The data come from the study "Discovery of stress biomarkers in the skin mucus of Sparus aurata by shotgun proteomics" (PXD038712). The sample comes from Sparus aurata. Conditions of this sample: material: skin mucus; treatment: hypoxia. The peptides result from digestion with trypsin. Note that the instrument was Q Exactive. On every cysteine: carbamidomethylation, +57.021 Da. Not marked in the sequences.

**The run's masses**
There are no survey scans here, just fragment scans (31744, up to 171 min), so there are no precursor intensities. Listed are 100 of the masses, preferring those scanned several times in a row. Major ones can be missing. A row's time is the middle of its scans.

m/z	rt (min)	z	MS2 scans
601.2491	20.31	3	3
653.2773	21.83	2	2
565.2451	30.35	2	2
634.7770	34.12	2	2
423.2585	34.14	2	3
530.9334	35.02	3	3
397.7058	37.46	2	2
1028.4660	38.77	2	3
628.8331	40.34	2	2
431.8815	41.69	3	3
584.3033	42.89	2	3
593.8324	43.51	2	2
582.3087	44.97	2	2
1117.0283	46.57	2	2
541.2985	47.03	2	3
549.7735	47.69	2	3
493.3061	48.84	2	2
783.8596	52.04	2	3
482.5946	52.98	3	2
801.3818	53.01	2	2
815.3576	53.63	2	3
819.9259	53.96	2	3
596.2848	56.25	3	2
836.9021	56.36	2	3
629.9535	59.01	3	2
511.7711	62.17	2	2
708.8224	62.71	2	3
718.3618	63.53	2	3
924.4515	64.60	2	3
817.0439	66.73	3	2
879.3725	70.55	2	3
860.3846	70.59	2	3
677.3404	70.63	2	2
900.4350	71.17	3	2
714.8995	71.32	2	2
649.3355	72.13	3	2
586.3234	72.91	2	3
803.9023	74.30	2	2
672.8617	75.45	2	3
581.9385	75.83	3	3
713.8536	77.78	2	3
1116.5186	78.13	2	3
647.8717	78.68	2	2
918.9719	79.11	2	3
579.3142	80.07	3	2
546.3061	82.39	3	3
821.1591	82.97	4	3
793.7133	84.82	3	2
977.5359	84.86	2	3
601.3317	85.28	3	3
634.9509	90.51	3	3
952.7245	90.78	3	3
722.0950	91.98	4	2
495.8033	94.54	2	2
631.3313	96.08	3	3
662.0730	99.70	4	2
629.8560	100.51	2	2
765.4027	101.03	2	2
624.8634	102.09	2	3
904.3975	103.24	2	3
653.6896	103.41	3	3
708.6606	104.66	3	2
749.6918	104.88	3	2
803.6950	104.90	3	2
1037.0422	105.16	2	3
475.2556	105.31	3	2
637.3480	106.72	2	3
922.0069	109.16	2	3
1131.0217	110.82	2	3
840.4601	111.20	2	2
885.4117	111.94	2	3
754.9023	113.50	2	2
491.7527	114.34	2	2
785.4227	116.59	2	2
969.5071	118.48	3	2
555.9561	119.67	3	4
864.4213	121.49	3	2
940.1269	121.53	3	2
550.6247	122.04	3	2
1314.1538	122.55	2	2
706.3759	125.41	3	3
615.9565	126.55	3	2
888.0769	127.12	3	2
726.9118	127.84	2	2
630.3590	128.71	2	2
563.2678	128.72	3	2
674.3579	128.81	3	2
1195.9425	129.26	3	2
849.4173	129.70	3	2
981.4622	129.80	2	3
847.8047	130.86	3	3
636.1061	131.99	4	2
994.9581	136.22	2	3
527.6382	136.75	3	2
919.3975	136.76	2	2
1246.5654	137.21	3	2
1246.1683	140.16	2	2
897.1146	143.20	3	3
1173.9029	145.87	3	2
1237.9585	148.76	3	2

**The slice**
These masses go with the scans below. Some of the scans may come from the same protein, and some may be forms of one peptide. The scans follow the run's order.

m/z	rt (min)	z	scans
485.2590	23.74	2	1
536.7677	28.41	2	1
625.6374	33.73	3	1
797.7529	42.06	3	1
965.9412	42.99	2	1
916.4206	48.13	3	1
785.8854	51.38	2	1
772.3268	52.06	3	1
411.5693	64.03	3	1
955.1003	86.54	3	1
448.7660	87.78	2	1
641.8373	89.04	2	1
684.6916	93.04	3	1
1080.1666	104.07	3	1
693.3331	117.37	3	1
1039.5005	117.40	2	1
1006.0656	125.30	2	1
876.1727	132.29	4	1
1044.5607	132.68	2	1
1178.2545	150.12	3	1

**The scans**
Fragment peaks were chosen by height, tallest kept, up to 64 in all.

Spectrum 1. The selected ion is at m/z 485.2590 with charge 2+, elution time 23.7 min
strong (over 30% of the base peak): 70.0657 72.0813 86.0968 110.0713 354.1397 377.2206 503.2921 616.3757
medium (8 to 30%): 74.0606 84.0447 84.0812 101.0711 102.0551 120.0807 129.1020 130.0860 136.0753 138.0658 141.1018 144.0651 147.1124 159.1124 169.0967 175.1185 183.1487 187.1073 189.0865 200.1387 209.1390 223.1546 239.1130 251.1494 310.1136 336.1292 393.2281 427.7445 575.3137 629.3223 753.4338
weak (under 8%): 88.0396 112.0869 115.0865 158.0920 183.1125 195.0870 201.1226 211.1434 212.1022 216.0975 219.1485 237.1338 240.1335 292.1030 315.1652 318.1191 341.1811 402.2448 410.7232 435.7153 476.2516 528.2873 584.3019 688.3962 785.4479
Peak identities: 175.1185 y1 +R; 402.2448 y3 +NL; 503.2921 y4 +T; 616.3757 y5 +I; 753.4338 y6 +H; 377.2206 y6^2; 427.7445 y7^2 +T; 354.1397 b3 +DTH; 158.0920 y1-NH3; 336.1292 b3-H2O; 88.0396 a1; 189.0865 a2; 476.2516 parent-H2O^2; 216.0975 internal TN; 223.1546 internal HI-CO; 239.1130 internal TH; 251.1494 internal HI; 74.0606 imm(T); 86.0968 imm(L/I); 110.0713 imm(H); 112.0869 imm(R-NH3)
Best hit: DTHITNLR
Assignment confidence: 99%
Lower-ranked matches: -
Protein: Coronin (CORO7, A0A671Y994)

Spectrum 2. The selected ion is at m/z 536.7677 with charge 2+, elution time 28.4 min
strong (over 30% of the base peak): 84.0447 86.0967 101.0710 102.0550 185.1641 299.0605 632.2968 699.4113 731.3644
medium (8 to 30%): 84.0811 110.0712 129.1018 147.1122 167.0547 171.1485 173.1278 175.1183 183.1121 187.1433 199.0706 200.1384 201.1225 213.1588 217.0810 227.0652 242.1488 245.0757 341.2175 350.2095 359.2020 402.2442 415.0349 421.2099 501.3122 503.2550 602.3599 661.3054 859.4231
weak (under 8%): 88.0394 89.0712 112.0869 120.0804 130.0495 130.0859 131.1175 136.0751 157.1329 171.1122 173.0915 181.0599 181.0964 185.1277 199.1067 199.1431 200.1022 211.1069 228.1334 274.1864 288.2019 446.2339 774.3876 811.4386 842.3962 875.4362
Peak identities: 175.1183 y1 +R; 274.1864 y2 +V; 402.2442 y3 +Q; 501.3122 y4 +V; 602.3599 y5 +T; 699.4113 y6 +P; 350.2095 y6^2; 245.0757 b2 +ED; 227.0652 b2-H2O; 102.0550 a1; 217.0810 a2; 84.0447 imm(E-H2O); 88.0394 imm(D); 101.0710 imm(Q); 112.0869 imm(R-NH3)
Best hit: EDEPTVQVR
Assignment confidence: 99%
Lower-ranked matches: -
Protein: Trichohyalin-like (LOC115580185, A0A671TIU8)
Probable co-eluting peptide: VLQVEGSPSR (2+, m/z 536.29): 213.1588 b2; 341.2175 b3; 359.2020 y3; 446.2339 y4; 503.2550 y5; 632.2968 y6; 731.3644 y7; 859.4231 y8

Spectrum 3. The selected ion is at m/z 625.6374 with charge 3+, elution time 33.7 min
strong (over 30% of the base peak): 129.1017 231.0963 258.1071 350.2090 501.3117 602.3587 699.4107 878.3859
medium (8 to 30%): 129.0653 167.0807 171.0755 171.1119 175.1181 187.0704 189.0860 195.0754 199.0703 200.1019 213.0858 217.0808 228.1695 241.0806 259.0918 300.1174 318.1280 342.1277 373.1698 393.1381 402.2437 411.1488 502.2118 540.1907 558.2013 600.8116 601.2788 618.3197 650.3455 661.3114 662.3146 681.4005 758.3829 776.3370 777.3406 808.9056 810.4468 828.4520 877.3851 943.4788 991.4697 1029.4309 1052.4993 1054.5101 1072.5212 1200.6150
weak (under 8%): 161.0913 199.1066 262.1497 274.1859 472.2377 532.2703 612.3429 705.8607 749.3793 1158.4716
Relative to scan 2, the neutral mass is about 802.37 Da heavier. The peaks in common include scan 2's y1, y2, y3, y4, y5, y6 and y6^2.
Peak identities: 175.1181 y1 +R; 274.1859 y2 +V; 402.2437 y3 +Q; 501.3117 y4 +V; 602.3587 y5 +T; 699.4107 y6 +P; 350.2090 y6^2; 828.4520 y7 +E; 943.4788 y8 +D; 1072.5212 y9 +E; 1200.6150 y10 +K; 600.8116 y10^2; 650.3455 y11^2 +V; 758.3829 y13^2 +SE; 808.9056 y14^2 +T; 259.0918 b2 +EE; 681.4005 y6-H2O; 810.4468 y7-H2O; 1054.5101 y9-H2O; 705.8607 y12-H2O^2; 749.3793 y13-H2O^2; 241.0806 b2-H2O; 342.1277 b3-H2O; 558.2013 b5-H2O; 1029.4309 b9-H2O; 1158.4716 b10-H2O; 231.0963 a2; 161.0913 internal TS-CO; 171.0755 internal TS-H2O; 171.1119 internal PT-CO; 189.0860 internal TS; 199.0703 internal SE-H2O; 199.1066 internal PT; 217.0808 internal SE; 228.1695 internal VK; 300.1174 internal ETS-H2O; 318.1280 internal ETS; 373.1698 internal KED; 502.2118 internal KEDE
Best hit: EETSEVKEDEPTVQVR
Assignment confidence: 99%
Lower-ranked matches: -
Protein: Trichohyalin-like (LOC115580185, A0A671TIU8)
Probable co-eluting peptide: AGELTDEEVER (2+, m/z 624.29): 129.0653 b2; 258.1071 b3; 472.2377 b5; 532.2703 y4; 661.3114 y5; 776.3370 y6; 877.3851 y7

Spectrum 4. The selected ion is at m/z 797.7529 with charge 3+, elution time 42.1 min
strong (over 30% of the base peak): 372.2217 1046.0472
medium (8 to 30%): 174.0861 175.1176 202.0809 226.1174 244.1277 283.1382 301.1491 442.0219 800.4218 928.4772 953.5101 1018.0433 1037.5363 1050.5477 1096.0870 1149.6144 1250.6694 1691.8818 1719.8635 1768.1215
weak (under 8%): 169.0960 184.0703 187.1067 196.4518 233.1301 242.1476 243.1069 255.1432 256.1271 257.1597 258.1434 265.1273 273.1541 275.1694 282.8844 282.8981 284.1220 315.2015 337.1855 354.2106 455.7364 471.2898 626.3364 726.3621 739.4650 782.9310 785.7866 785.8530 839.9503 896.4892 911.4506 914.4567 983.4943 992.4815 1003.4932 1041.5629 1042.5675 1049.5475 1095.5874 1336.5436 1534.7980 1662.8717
Peak identities: 275.1694 y2 +QK; 372.2217 y3 +P; 471.2898 y4 +V; 800.4218 y7 +SNQ; 928.4772 y8 +Q; 1041.5629 y9 +I; 782.9310 y14^2; 839.9503 y15^2 +N; 896.4892 y16^2 +I; 953.5101 y17^2 +N; 1046.0472 y19^2 +GQ; 1095.5874 y20^2 +V; 202.0809 b2 +NS; 301.1491 b3 +V; 983.4943 b9; 257.1597 y2-H2O; 258.1434 y2-NH3; 354.2106 y3-H2O; 911.4506 y8-NH3; 455.7364 y8-H2O^2; 1037.5363 y19-NH3^2; 184.0703 b2-H2O; 283.1382 b3-H2O; 284.1220 b3-NH3; 174.0861 a2; 273.1541 a3; 169.0960 internal PA; 187.1067 internal SV; 226.1174 internal PQ; 242.1476 internal QI; 243.1069 internal QN; 244.1277 internal SVG; 1042.5675 y9 isotope
Best hit: NSVGQNINRPAAQIQSNQVPQK
Assignment confidence: 99%
Lower-ranked matches: -
Protein: RNA binding motif protein 33 (RBM33, A0A671VY49)

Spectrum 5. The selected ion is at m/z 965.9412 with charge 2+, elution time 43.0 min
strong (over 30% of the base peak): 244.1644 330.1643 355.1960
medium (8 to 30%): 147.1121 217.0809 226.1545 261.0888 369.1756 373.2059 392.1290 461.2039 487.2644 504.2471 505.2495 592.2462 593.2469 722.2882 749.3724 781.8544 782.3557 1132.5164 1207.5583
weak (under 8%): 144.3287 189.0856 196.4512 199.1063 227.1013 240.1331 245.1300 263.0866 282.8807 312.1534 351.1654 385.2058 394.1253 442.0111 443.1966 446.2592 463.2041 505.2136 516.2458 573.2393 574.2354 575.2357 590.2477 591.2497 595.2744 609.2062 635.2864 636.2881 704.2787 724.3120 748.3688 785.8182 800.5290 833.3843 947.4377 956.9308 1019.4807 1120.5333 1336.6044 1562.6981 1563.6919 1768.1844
Peak identities: 147.1121 y1 +K; 446.2592 y4 +EAV; 833.3843 y7 +EEE; 1019.4807 y9 +SV; 1120.5333 y10 +T; 1207.5583 y11 +S; 1336.6044 y12 +E; 1562.6981 y14 +PE; 781.8544 y14^2; 240.1331 b2 +(-17.03)-QK; 369.1756 b3 +E; 595.2744 b5 +PE; 724.3120 b6 +E; 351.1654 b3-H2O; 956.9308 parent-H2O^2; 782.3557 y14^2 isotope; 1563.6919 y14 isotope
Best hit: (-17.03)-QKEPEESTSVEEEEAVK
Assignment confidence: 99%
Lower-ranked matches: -
Protein: Trichohyalin-like (LOC115580185, A0A671TIU8)

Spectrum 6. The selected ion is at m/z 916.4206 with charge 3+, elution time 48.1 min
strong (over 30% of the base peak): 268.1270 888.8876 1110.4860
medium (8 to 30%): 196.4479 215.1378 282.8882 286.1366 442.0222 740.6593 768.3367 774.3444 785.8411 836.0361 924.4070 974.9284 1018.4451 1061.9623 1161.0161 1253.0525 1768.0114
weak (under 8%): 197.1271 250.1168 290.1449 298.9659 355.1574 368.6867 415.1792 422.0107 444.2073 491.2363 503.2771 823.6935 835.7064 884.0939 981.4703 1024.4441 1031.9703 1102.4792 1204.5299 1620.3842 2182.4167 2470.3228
Peak identities: 981.4703 y7; 491.2363 y7^2; 888.8876 y14^2; 924.4070 y15^2 +A; 974.9284 y16^2 +T; 1018.4451 y17^2 +S; 1061.9623 y18^2 +S; 1110.4860 y19^2 +P; 1161.0161 y20^2 +T; 1204.5299 y21^2 +S; 1253.0525 y22^2 +P; 835.7064 y22^3; 215.1378 a2; 268.1270 internal PST-H2O; 286.1366 internal PST; 444.2073 internal PSSTA; 836.0361 y22^3 isotope
Best hit: EIPSTPSSTAPQNPDEDEETRQYR
Assignment confidence: 90%
Lower-ranked matches: -
Protein: RNA binding motif protein 33 (RBM33, A0A671VY49)

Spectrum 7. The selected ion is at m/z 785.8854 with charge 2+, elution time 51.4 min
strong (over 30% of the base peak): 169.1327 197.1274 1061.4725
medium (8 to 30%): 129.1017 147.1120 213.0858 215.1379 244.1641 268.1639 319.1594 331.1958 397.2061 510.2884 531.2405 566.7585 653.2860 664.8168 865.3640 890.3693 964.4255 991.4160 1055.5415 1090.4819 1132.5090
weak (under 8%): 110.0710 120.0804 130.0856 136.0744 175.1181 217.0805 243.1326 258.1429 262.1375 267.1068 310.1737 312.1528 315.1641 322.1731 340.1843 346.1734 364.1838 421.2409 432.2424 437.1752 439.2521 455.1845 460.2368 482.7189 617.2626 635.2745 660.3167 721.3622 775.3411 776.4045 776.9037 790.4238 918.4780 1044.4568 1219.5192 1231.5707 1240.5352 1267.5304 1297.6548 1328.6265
Peak identities: 175.1181 y1 +R; 964.4255 y9; 482.7189 y9^2; 1061.4725 y10 +P; 531.2405 y10^2; 1132.5090 y11 +A; 566.7585 y11^2; 1231.5707 y12 +V; 1328.6265 y13 +P; 664.8168 y13^2; 721.3622 y14^2 +L; 243.1326 b2 +EL; 340.1843 b3 +P; 439.2521 b4 +V; 510.2884 b5 +A; 775.3411 y7-H2O; 890.3693 y8-NH3; 322.1731 b3-H2O; 421.2409 b4-H2O; 215.1379 a2; 169.1327 internal PV-CO; 197.1274 internal PV; 268.1639 internal PVA
Best hit: ELPVAPGNTNMNSAR
Assignment confidence: 99%
Lower-ranked matches: -
Protein: RNA binding motif protein 33 (RBM33, A0A671VY49)

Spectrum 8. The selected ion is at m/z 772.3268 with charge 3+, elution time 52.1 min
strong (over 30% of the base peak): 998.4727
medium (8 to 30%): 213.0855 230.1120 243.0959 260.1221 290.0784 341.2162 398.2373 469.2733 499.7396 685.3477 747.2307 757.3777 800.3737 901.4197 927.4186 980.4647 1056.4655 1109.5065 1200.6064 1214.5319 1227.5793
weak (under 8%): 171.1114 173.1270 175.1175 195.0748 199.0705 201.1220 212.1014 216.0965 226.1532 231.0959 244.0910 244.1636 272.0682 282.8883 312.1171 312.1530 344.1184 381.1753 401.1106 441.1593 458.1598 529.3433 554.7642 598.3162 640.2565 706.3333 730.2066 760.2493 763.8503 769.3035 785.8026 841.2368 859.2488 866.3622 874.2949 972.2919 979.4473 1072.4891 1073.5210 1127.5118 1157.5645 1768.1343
Peak identities: 244.1636 y2 +PK; 341.2162 y3 +P; 171.1114 y3^2; 398.2373 y4 +G; 469.2733 y5 +A; 598.3162 y6 +E; 685.3477 y7 +S; 800.3737 y8 +D; 901.4197 y9 +T; 998.4727 y10 +P; 499.7396 y10^2; 1227.5793 y12 +TQ; 243.0959 b2 +(+42.01)-AE; 760.2493 b6; 874.2949 b7 +N; 226.1532 y2-H2O; 980.4647 y10-H2O; 1109.5065 y11-NH3; 554.7642 y11-H2O^2; 972.2919 b8-NH3; 173.1270 internal VT-CO; 201.1220 internal VT; 212.1014 internal TQ-H2O; 216.0965 internal EN-CO; 230.1120 internal TQ; 244.0910 internal EN; 272.0682 internal EC-H2O; 290.0784 internal EC; 344.1184 internal NND; 458.1598 internal NNND
Best hit: (+42.01)-AECENNNDVTQPTDSEAGPPK
Assignment confidence: 99%
Lower-ranked matches: -
Protein: Immunoglobulin (CD79A) binding protein 1 (IGBP1C, A0A671VTM0)

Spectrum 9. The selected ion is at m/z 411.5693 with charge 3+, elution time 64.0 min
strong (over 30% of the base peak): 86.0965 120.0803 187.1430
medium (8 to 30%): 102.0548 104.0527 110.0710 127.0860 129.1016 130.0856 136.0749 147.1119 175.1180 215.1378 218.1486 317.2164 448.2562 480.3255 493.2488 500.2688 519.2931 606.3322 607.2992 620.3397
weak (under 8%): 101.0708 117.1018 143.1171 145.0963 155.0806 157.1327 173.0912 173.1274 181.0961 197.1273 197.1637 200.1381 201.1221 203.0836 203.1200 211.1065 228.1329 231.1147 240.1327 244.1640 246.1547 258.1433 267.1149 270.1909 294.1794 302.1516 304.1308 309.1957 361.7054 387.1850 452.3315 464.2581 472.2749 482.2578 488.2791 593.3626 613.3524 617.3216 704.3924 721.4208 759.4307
Peak identities: 147.1119 y1 +K; 218.1486 y2 +A; 317.2164 y3 +V; 448.2562 y4 +M; 519.2931 y5 +A; 620.3397 y6 +T; 488.2791 y9^2 +ELL; 258.1433 b2 +KE; 387.1850 b3 +E; 500.2688 b4 +L; 613.3524 b5 +L; 129.1016 y1-H2O; 130.0856 y1-NH3; 200.1381 y2-H2O; 201.1221 y2-NH3; 240.1327 b2-H2O; 482.2578 b4-H2O; 472.2749 a4; 302.1516 internal AMV; 304.1308 internal TAM; 86.0965 imm(L/I); 102.0548 imm(E); 104.0527 imm(M)
Best hit: KEELLTAMVAK
Assignment confidence: 99%
Lower-ranked matches: -
Protein: Coronin (CORO7, A0A671Y994)

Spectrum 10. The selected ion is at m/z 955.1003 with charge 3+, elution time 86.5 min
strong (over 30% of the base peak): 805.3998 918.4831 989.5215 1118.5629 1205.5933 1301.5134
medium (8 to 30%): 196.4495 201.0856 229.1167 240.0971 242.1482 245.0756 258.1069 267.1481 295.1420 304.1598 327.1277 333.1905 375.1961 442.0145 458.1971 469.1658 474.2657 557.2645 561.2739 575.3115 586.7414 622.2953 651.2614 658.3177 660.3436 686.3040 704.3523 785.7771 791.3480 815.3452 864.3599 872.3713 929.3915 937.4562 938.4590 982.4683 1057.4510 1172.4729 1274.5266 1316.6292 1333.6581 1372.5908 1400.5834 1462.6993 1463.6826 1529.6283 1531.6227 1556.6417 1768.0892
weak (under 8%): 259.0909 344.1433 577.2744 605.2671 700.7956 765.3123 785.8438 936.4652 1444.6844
Peak identities: 304.1598 y2 +ER; 375.1961 y3 +A; 474.2657 y4 +V; 575.3115 y5 +T; 704.3523 y6 +E; 805.3998 y7 +T; 918.4831 y8 +I; 989.5215 y9 +A; 1118.5629 y10 +E; 1205.5933 y11 +S; 1333.6581 y12 +Q; 1462.6993 y13 +E; 1316.6292 y12-NH3; 658.3177 y12-H2O^2; 1444.6844 y13-H2O; 201.0856 internal AE; 229.1167 internal EV; 240.0971 internal EQ-H2O; 245.0756 internal ED; 258.1069 internal EQ; 259.0909 internal EE; 344.1433 internal DEV
Best hit: KGGEDAEEGGQDEVEQSEAITETVAER
Assignment confidence: 90%
Lower-ranked matches: -
Protein: Trichohyalin-like (LOC115580185, A0A671TIU8)

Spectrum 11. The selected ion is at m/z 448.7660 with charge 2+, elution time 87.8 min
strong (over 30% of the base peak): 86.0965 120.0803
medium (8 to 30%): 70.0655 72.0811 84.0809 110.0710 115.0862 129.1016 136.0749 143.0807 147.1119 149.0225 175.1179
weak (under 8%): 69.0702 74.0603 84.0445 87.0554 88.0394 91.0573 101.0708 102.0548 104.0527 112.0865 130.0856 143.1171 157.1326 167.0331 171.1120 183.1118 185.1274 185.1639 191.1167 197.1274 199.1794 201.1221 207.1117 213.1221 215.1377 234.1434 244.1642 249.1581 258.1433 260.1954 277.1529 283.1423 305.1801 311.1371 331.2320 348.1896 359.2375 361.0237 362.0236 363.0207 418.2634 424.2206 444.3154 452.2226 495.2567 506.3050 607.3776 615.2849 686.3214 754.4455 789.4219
Peak identities: 147.1119 y1 +K; 260.1954 y2 +L; 331.2320 y3 +A; 444.3154 y4 +I; 607.3776 y5 +Y; 754.4455 y6 +F; 143.0807 b2 +AA; 129.1016 y1-H2O; 130.0856 y1-NH3; 115.0862 a2; 157.1326 internal IA-CO; 185.1274 internal IA; 249.1581 internal YI-CO; 277.1529 internal YI; 283.1423 internal FY-CO; 311.1371 internal FY; 348.1896 internal YIA; 424.2206 internal FYI; 495.2567 internal AFYI; 84.0809 imm(K-NH3); 86.0965 imm(L/I); 120.0803 imm(F); 136.0749 imm(Y)
Best hit: AAFYIALK
Assignment confidence: 99%
Lower-ranked matches: -
Protein: a variant or close relative of Receptor-interacting serine/threonine-protein kinase 3-like (LOC115586810, A0A671YB67)

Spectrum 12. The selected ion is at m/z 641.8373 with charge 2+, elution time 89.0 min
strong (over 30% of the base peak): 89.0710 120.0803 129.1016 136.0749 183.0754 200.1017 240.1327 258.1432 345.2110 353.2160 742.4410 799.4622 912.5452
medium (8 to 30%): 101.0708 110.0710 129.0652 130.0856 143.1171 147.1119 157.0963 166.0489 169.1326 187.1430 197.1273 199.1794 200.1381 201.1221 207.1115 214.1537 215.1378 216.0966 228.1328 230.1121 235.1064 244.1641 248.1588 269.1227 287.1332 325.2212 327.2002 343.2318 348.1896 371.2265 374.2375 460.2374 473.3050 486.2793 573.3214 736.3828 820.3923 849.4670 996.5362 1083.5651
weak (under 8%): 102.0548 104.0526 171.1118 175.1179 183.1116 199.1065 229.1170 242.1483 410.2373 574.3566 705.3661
Peak identities: 147.1119 y1 +K; 248.1588 y2 +T; 345.2110 y3 +P; 460.2374 y4 +D; 573.3214 y5 +I; 736.3828 y6 +Y; 849.4670 y7 +I; 996.5362 y8 +F; 1083.5651 y9 +S; 200.1017 b2 +AQ; 287.1332 b3 +S; 129.1016 y1-H2O; 130.0856 y1-NH3; 327.2002 y3-H2O; 183.0754 b2-NH3; 269.1227 b3-H2O; 348.1896 internal SFI; 101.0708 imm(Q); 120.0803 imm(F); 136.0749 imm(Y)
Best hit: AQSFIYIDPTK
Assignment confidence: 99%
Lower-ranked matches: -
Protein: Alpha-2-macroglobulin bait region domain-containing protein (LOC115568978, A0A671UBV1)

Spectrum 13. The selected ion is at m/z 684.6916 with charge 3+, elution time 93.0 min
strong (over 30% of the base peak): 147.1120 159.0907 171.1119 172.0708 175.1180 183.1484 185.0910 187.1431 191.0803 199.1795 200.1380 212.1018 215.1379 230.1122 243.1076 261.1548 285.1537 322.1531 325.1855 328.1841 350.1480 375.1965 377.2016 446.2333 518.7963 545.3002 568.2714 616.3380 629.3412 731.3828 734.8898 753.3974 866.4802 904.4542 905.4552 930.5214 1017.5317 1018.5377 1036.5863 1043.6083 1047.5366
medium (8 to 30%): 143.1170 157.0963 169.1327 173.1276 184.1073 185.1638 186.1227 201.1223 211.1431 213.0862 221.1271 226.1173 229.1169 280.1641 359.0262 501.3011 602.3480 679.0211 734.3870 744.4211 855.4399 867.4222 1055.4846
Peak identities: 147.1120 y1 +K; 261.1548 y2 +N; 375.1965 y3 +N; 446.2333 y4 +A; 545.3002 y5 +V; 616.3380 y6 +A; 753.3974 y7 +H; 377.2016 y7^2; 866.4802 y8 +I; 1036.5863 y10 +GL; 518.7963 y10^2; 734.3870 y14^2; 855.4399 y17^2 +GNA; 230.1122 b2 +QT; 212.1018 b2-H2O; 213.0862 b2-NH3; 325.1855 b3-H2O; 568.2714 b6-NH3; 1055.4846 b11-H2O; 679.0211 parent-NH3^3; 243.1076 internal GNA; 285.1537 internal IGN; 734.8898 y14^2 isotope
Best hit: QTIGNACGTIGLIHAVANNK
Assignment confidence: 99%
Lower-ranked matches: -
Protein: Ubiquitin carboxyl-terminal hydrolase (LMO7, A0A671UVM7)
Probable co-eluting peptide: YWLCAATGPSIK (2+, m/z 683.84): 350.1480 b2; 501.3011 y5; 602.3480 y6; 744.4211 y8; 904.4542 y9; 1017.5317 y10

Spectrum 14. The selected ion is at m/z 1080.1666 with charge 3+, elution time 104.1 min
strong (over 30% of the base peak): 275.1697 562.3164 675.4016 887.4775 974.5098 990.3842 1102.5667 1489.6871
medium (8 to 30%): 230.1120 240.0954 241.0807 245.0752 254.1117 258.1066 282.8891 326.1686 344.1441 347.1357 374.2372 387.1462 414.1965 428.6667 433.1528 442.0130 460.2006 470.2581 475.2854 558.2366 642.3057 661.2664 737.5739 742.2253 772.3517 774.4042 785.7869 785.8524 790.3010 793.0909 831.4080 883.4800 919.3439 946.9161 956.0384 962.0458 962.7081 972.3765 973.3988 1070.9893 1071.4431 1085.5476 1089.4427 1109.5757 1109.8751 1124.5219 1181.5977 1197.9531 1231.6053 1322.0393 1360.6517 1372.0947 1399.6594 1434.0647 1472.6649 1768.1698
Peak identities: 275.1697 y3 +GAK; 374.2372 y4 +V; 475.2854 y5 +T; 562.3164 y6 +S; 675.4016 y7 +I; 887.4775 y9 +PD; 974.5098 y10 +S; 1102.5667 y11 +Q; 1231.6053 y12 +E; 1360.6517 y13 +E; 1489.6871 y14 +E; 1124.5219 y21^2; 433.1528 b4; 661.2664 b6 +VE; 790.3010 b7 +E; 919.3439 b8 +E; 990.3842 b9 +A; 1089.4427 b10 +V; 1085.5476 y11-NH3; 1472.6649 y14-NH3; 972.3765 b9-H2O; 1071.4431 b10-H2O; 230.1120 internal TQ; 240.0954 internal QE-H2O; 245.0752 internal DE; 258.1066 internal QE; 326.1686 internal PDI; 344.1441 internal DEV; 387.1462 internal EEQ; 460.2006 internal TTQE
Best hit: TSDEVEEEAVTTQETVEEEQSPDISTVGAK as its M+1 isotope
Assignment confidence: 98%
Lower-ranked matches: -
Protein: Trichohyalin-like (LOC115580185, A0A671TIU8)

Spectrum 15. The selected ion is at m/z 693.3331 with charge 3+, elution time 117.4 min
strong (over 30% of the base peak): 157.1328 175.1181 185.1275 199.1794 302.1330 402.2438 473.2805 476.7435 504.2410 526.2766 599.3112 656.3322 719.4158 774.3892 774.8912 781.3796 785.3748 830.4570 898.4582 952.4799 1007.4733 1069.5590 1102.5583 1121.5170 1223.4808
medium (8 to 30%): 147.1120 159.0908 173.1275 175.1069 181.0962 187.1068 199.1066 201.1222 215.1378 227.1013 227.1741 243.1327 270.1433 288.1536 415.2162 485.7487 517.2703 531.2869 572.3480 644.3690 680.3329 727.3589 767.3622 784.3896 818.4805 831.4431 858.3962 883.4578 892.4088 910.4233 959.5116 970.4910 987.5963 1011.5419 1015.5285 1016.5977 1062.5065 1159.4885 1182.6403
Peak identities: 175.1181 y1 +R; 402.2438 y3 +NI; 517.2703 y4 +D; 680.3329 y5 +Y; 781.3796 y6 +T; 910.4233 y7 +E; 1007.4733 y8 +P; 504.2410 y8^2; 1121.5170 y9 +N; 185.1275 b2 +IA; 727.3589 b7; 858.3962 b8 +M; 892.4088 y7-H2O; 157.1328 a2
Best hit: IAEELGNMVNPETYDNIR
Assignment confidence: 99%
Lower-ranked matches: -
Protein: Receptor-interacting serine/threonine-protein kinase 3-like (LOC115586810, A0A671YB67)

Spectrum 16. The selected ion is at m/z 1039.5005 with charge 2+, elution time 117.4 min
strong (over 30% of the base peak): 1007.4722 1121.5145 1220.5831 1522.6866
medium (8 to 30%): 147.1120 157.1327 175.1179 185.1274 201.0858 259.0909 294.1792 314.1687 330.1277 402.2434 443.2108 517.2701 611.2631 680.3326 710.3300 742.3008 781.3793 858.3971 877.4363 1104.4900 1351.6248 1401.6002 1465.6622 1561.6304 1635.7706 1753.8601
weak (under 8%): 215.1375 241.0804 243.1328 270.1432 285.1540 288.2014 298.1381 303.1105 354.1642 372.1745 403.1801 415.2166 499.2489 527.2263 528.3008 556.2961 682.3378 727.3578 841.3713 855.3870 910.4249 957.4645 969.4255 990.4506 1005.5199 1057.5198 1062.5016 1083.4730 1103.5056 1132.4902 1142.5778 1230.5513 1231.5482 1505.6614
Same neutral mass as scan 15, at another charge and at about the same time. Recurring here: scan 15's y1, y3, y4, y5, y6, y7, y8 and y9.
Peak identities: 175.1179 y1 +R; 288.2014 y2 +I; 402.2434 y3 +N; 517.2701 y4 +D; 680.3326 y5 +Y; 781.3793 y6 +T; 910.4249 y7 +E; 1007.4722 y8 +P; 1121.5145 y9 +N; 1220.5831 y10 +V; 1351.6248 y11 +M; 1465.6622 y12 +N; 1522.6866 y13 +G; 1635.7706 y14 +L; 185.1274 b2 +IA; 314.1687 b3 +E; 443.2108 b4 +E; 556.2961 b5 +L; 727.3578 b7 +GN; 858.3971 b8 +M; 957.4645 b9 +V; 990.4506 y8-NH3; 1103.5056 y9-H2O; 1104.4900 y9-NH3; 1505.6614 y13-NH3; 710.3300 b7-NH3; 841.3713 b8-NH3; 157.1327 a2; 415.2166 a4; 528.3008 a5; 201.0858 internal AE; 215.1375 internal EL-CO; 241.0804 internal EE-H2O; 243.1328 internal EL; 259.0909 internal EE; 285.1540 internal LGN; 303.1105 internal GNM; 330.1277 internal AEE; 354.1642 internal EEL-H2O; 372.1745 internal EEL
Best hit: IAEELGNMVNPETYDNIR
Assignment confidence: 99%
Lower-ranked matches: -
Protein: Receptor-interacting serine/threonine-protein kinase 3-like (LOC115586810, A0A671YB67)
Probable co-eluting peptide: GTTSGLCGNFNNIMSDDFK (2+, m/z 1039.45): 147.1120 y1; 294.1792 y2; 611.2631 y5; 742.3008 y6; 855.3870 y7; 969.4255 y8; 1083.4730 y9; 1401.6002 y12; 1561.6304 y13

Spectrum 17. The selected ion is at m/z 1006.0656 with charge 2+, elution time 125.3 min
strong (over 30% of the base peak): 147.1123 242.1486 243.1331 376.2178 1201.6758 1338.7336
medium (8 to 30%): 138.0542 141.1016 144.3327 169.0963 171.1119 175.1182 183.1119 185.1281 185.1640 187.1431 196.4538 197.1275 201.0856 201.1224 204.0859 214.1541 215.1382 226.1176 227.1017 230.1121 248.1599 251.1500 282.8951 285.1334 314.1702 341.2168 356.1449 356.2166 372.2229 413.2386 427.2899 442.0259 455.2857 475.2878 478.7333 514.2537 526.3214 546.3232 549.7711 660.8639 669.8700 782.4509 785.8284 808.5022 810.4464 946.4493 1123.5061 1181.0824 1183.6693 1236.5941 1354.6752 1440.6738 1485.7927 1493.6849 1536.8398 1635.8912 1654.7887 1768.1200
Peak identities: 147.1123 y1 +K; 248.1599 y2 +T; 376.2178 y4 +GA; 475.2878 y5 +V; 546.3232 y6 +A; 1201.6758 y13; 1338.7336 y14 +H; 669.8700 y14^2; 1485.7927 y15 +F; 243.1331 b2 +LE; 356.2166 b3 +L; 455.2857 b4 +V; 526.3214 b5 +A; 810.4464 b7 +FH; 1536.8398 b15; 1635.8912 b16 +V; 1183.6693 y13-H2O; 660.8639 y14-H2O^2; 215.1382 a2; 427.2899 a4; 782.4509 a7; 171.1119 internal VA; 185.1281 internal LA; 230.1121 internal GAT; 285.1334 internal FH; 341.2168 internal LAVG; 413.2386 internal ELVA
Best hit: LELVAFHPTSSGLLAVGATK
Assignment confidence: 99%
Lower-ranked matches: -
Protein: Coronin (CORO7, A0A671Y994)

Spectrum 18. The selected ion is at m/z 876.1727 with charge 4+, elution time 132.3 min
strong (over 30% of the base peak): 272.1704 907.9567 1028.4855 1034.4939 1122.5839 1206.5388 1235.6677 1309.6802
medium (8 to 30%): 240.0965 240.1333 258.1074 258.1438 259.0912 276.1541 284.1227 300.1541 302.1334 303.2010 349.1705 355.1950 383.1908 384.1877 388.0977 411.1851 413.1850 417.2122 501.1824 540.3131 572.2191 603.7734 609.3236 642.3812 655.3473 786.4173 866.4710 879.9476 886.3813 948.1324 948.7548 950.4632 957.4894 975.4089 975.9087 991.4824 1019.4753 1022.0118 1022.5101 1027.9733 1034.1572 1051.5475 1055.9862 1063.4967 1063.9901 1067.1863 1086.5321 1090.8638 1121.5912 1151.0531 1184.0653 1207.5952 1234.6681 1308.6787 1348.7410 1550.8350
Peak identities: 303.2010 y3 +GVK; 642.3812 y6 +PEI; 786.4173 y14^2; 907.9567 y17^2 +GAD; 957.4894 y18^2 +V; 1022.0118 y19^2 +E; 1086.5321 y20^2 +E; 1151.0531 y21^2 +E; 1207.5952 y22^2 +I; 991.4824 y27^3; 1034.4939 y28^3 +E; 302.1334 b3 +ETA; 284.1227 b3-H2O; 383.1908 b4-H2O; 300.1541 internal AVE; 1022.5101 y19^2 isotope
Best hit: ETAVEEN(+0.98)GEKIEEEVGADSERVESLEPEIGVK
Assignment confidence: 70%
Lower-ranked matches: ETAVEENGEKIEEEVGADSERVESLEPEIGVK as its M+1 isotope, 15%
Protein: Trichohyalin-like (LOC115580185, A0A671TIU8)

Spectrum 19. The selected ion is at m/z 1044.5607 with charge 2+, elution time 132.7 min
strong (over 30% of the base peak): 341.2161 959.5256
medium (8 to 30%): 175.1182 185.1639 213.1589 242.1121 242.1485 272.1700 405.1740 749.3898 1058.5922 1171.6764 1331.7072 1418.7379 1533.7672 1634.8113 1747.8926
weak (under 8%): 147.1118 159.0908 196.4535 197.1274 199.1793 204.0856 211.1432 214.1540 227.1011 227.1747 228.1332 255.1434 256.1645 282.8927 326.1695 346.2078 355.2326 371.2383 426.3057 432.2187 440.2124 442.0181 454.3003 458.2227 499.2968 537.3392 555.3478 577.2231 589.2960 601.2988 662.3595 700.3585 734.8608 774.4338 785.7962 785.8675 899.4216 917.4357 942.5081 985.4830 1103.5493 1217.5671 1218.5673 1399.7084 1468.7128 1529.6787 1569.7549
Peak identities: 175.1182 y1 +R; 272.1700 y2 +P; 371.2383 y3 +V; 499.2968 y4 +Q; 662.3595 y5 +Y; 749.3898 y6 +S; 959.5256 y8 +PI; 1058.5922 y9 +V; 1171.6764 y10 +I; 1331.7072 y11 +C; 1418.7379 y12 +S; 1533.7672 y13 +D; 1634.8113 y14 +T; 1747.8926 y15 +L; 213.1589 b2 +VL; 341.2161 b3 +Q; 454.3003 b4 +L; 555.3478 b5 +T; 917.4357 b8 +DSC; 255.1434 y2-NH3; 942.5081 y8-NH3; 537.3392 b5-H2O; 899.4216 b8-H2O; 185.1639 a2; 426.3057 a4; 197.1274 internal VP; 211.1432 internal PI; 214.1540 internal LQ-CO; 228.1332 internal QV; 242.1485 internal LQ; 355.2326 internal LQL; 458.2227 internal QLTD; 589.2960 internal PISYQ
Best hit: VLQLTDSCIVPISYQVPR
Assignment confidence: 99%
Lower-ranked matches: -
Protein: Coronin (CORO7, A0A671Y994)

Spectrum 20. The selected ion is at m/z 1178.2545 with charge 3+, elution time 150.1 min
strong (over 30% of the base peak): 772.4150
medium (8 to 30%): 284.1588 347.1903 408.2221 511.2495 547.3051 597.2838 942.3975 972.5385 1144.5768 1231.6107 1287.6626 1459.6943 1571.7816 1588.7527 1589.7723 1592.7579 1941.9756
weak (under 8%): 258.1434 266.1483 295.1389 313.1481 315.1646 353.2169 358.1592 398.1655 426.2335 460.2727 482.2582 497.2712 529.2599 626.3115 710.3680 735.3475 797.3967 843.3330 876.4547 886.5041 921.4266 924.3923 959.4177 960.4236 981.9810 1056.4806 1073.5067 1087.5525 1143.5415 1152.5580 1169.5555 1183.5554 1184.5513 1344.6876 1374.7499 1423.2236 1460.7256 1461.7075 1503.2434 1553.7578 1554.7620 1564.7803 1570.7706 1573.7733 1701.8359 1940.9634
Peak identities: 710.3680 y5; 1570.7706 y12; 347.1903 b6^2; 1564.7803 b13; 981.9810 b16^2 +NHF; 1231.6107 b20^2; 1460.7256 b24^2; 1553.7578 y12-NH3; 1701.8359 y27-NH3^2; 1589.7723 b26-NH3^2; 1554.7620 y12-NH3 isotope; 1571.7816 y12 isotope
Best hit: LTNHLNNVFVHQFNHFSHFKM(+15.99)TIPQFYR
Assignment confidence: 45%
Lower-ranked matches: something else, 55%
Protein: Exocyst complex component 1 (EXOC1, A0A671TT04), if the peptide is right

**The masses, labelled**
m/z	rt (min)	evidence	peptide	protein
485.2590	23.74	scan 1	DTHITNLR	CORO7
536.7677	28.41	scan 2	EDEPTVQVR	Trichohyalin-like (A0A671TIU8)
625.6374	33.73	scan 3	EETSEVKEDEPTVQVR	Trichohyalin-like (A0A671TIU8)
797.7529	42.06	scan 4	NSVGQNINRPAAQIQSNQVPQK	RBM33
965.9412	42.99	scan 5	(-17.03)-QKEPEESTSVEEEEAVK	Trichohyalin-like (A0A671TIU8)
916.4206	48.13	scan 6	EIPSTPSSTAPQNPDEDEETRQYR	RBM33
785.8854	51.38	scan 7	ELPVAPGNTNMNSAR	RBM33
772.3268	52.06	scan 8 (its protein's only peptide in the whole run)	(+42.01)-AECENNNDVTQPTDSEAGPPK	IGBP1C (rests on one peptide)
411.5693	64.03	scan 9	KEELLTAMVAK	CORO7
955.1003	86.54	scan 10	KGGEDAEEGGQDEVEQSEAITETVAER	Trichohyalin-like (A0A671TIU8)
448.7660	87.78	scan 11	AAFYIALK	a variant or close relative of Receptor-interacting serine/threonine-protein kinase 3-like (A0A671YB67)
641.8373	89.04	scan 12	AQSFIYIDPTK	Alpha-2-macroglobulin bait region domain-containing protein (A0A671UBV1)
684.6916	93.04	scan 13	QTIGNACGTIGLIHAVANNK	LMO7
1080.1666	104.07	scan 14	TSDEVEEEAVTTQETVEEEQSPDISTVGAK as its M+1 isotope	Trichohyalin-like (A0A671TIU8)
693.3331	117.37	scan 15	IAEELGNMVNPETYDNIR	Receptor-interacting serine/threonine-protein kinase 3-like (A0A671YB67)
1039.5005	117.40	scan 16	IAEELGNMVNPETYDNIR	Receptor-interacting serine/threonine-protein kinase 3-like (A0A671YB67)
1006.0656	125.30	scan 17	LELVAFHPTSSGLLAVGATK	CORO7
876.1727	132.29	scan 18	ETAVEEN(+0.98)GEKIEEEVGADSERVESLEPEIGVK (uncertain)	Trichohyalin-like (A0A671TIU8)
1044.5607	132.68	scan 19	VLQLTDSCIVPISYQVPR	CORO7
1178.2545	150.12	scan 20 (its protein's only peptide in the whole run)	LTNHLNNVFVHQFNHFSHFKM(+15.99)TIPQFYR (only a guess)	EXOC1, if the peptide is right (rests on one peptide)

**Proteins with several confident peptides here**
- Scans 1, 9, 17 and 19: 4 peptides of Coronin (CORO7, A0A671Y994). These scans cover residues 131-150, 332-349, 488-495 and 897-907 of its 930 residues.
- Scans 2, 3, 5, 10, 14 and 18: 6 peptides of Trichohyalin-like (LOC115580185, A0A671TIU8). These scans cover residues 1225-1240, 1368-1397 and 1562-1636 of its 2747 residues.
- Scans 4, 6 and 7: 3 peptides of RNA binding motif protein 33 (RBM33, A0A671VY49). These scans cover residues 766-780, 833-856 and 1036-1057 of its 1291 residues.
- Scans 11, 15 and 16: 2 peptides of Receptor-interacting serine/threonine-protein kinase 3-like (LOC115586810, A0A671YB67) or of its close relatives.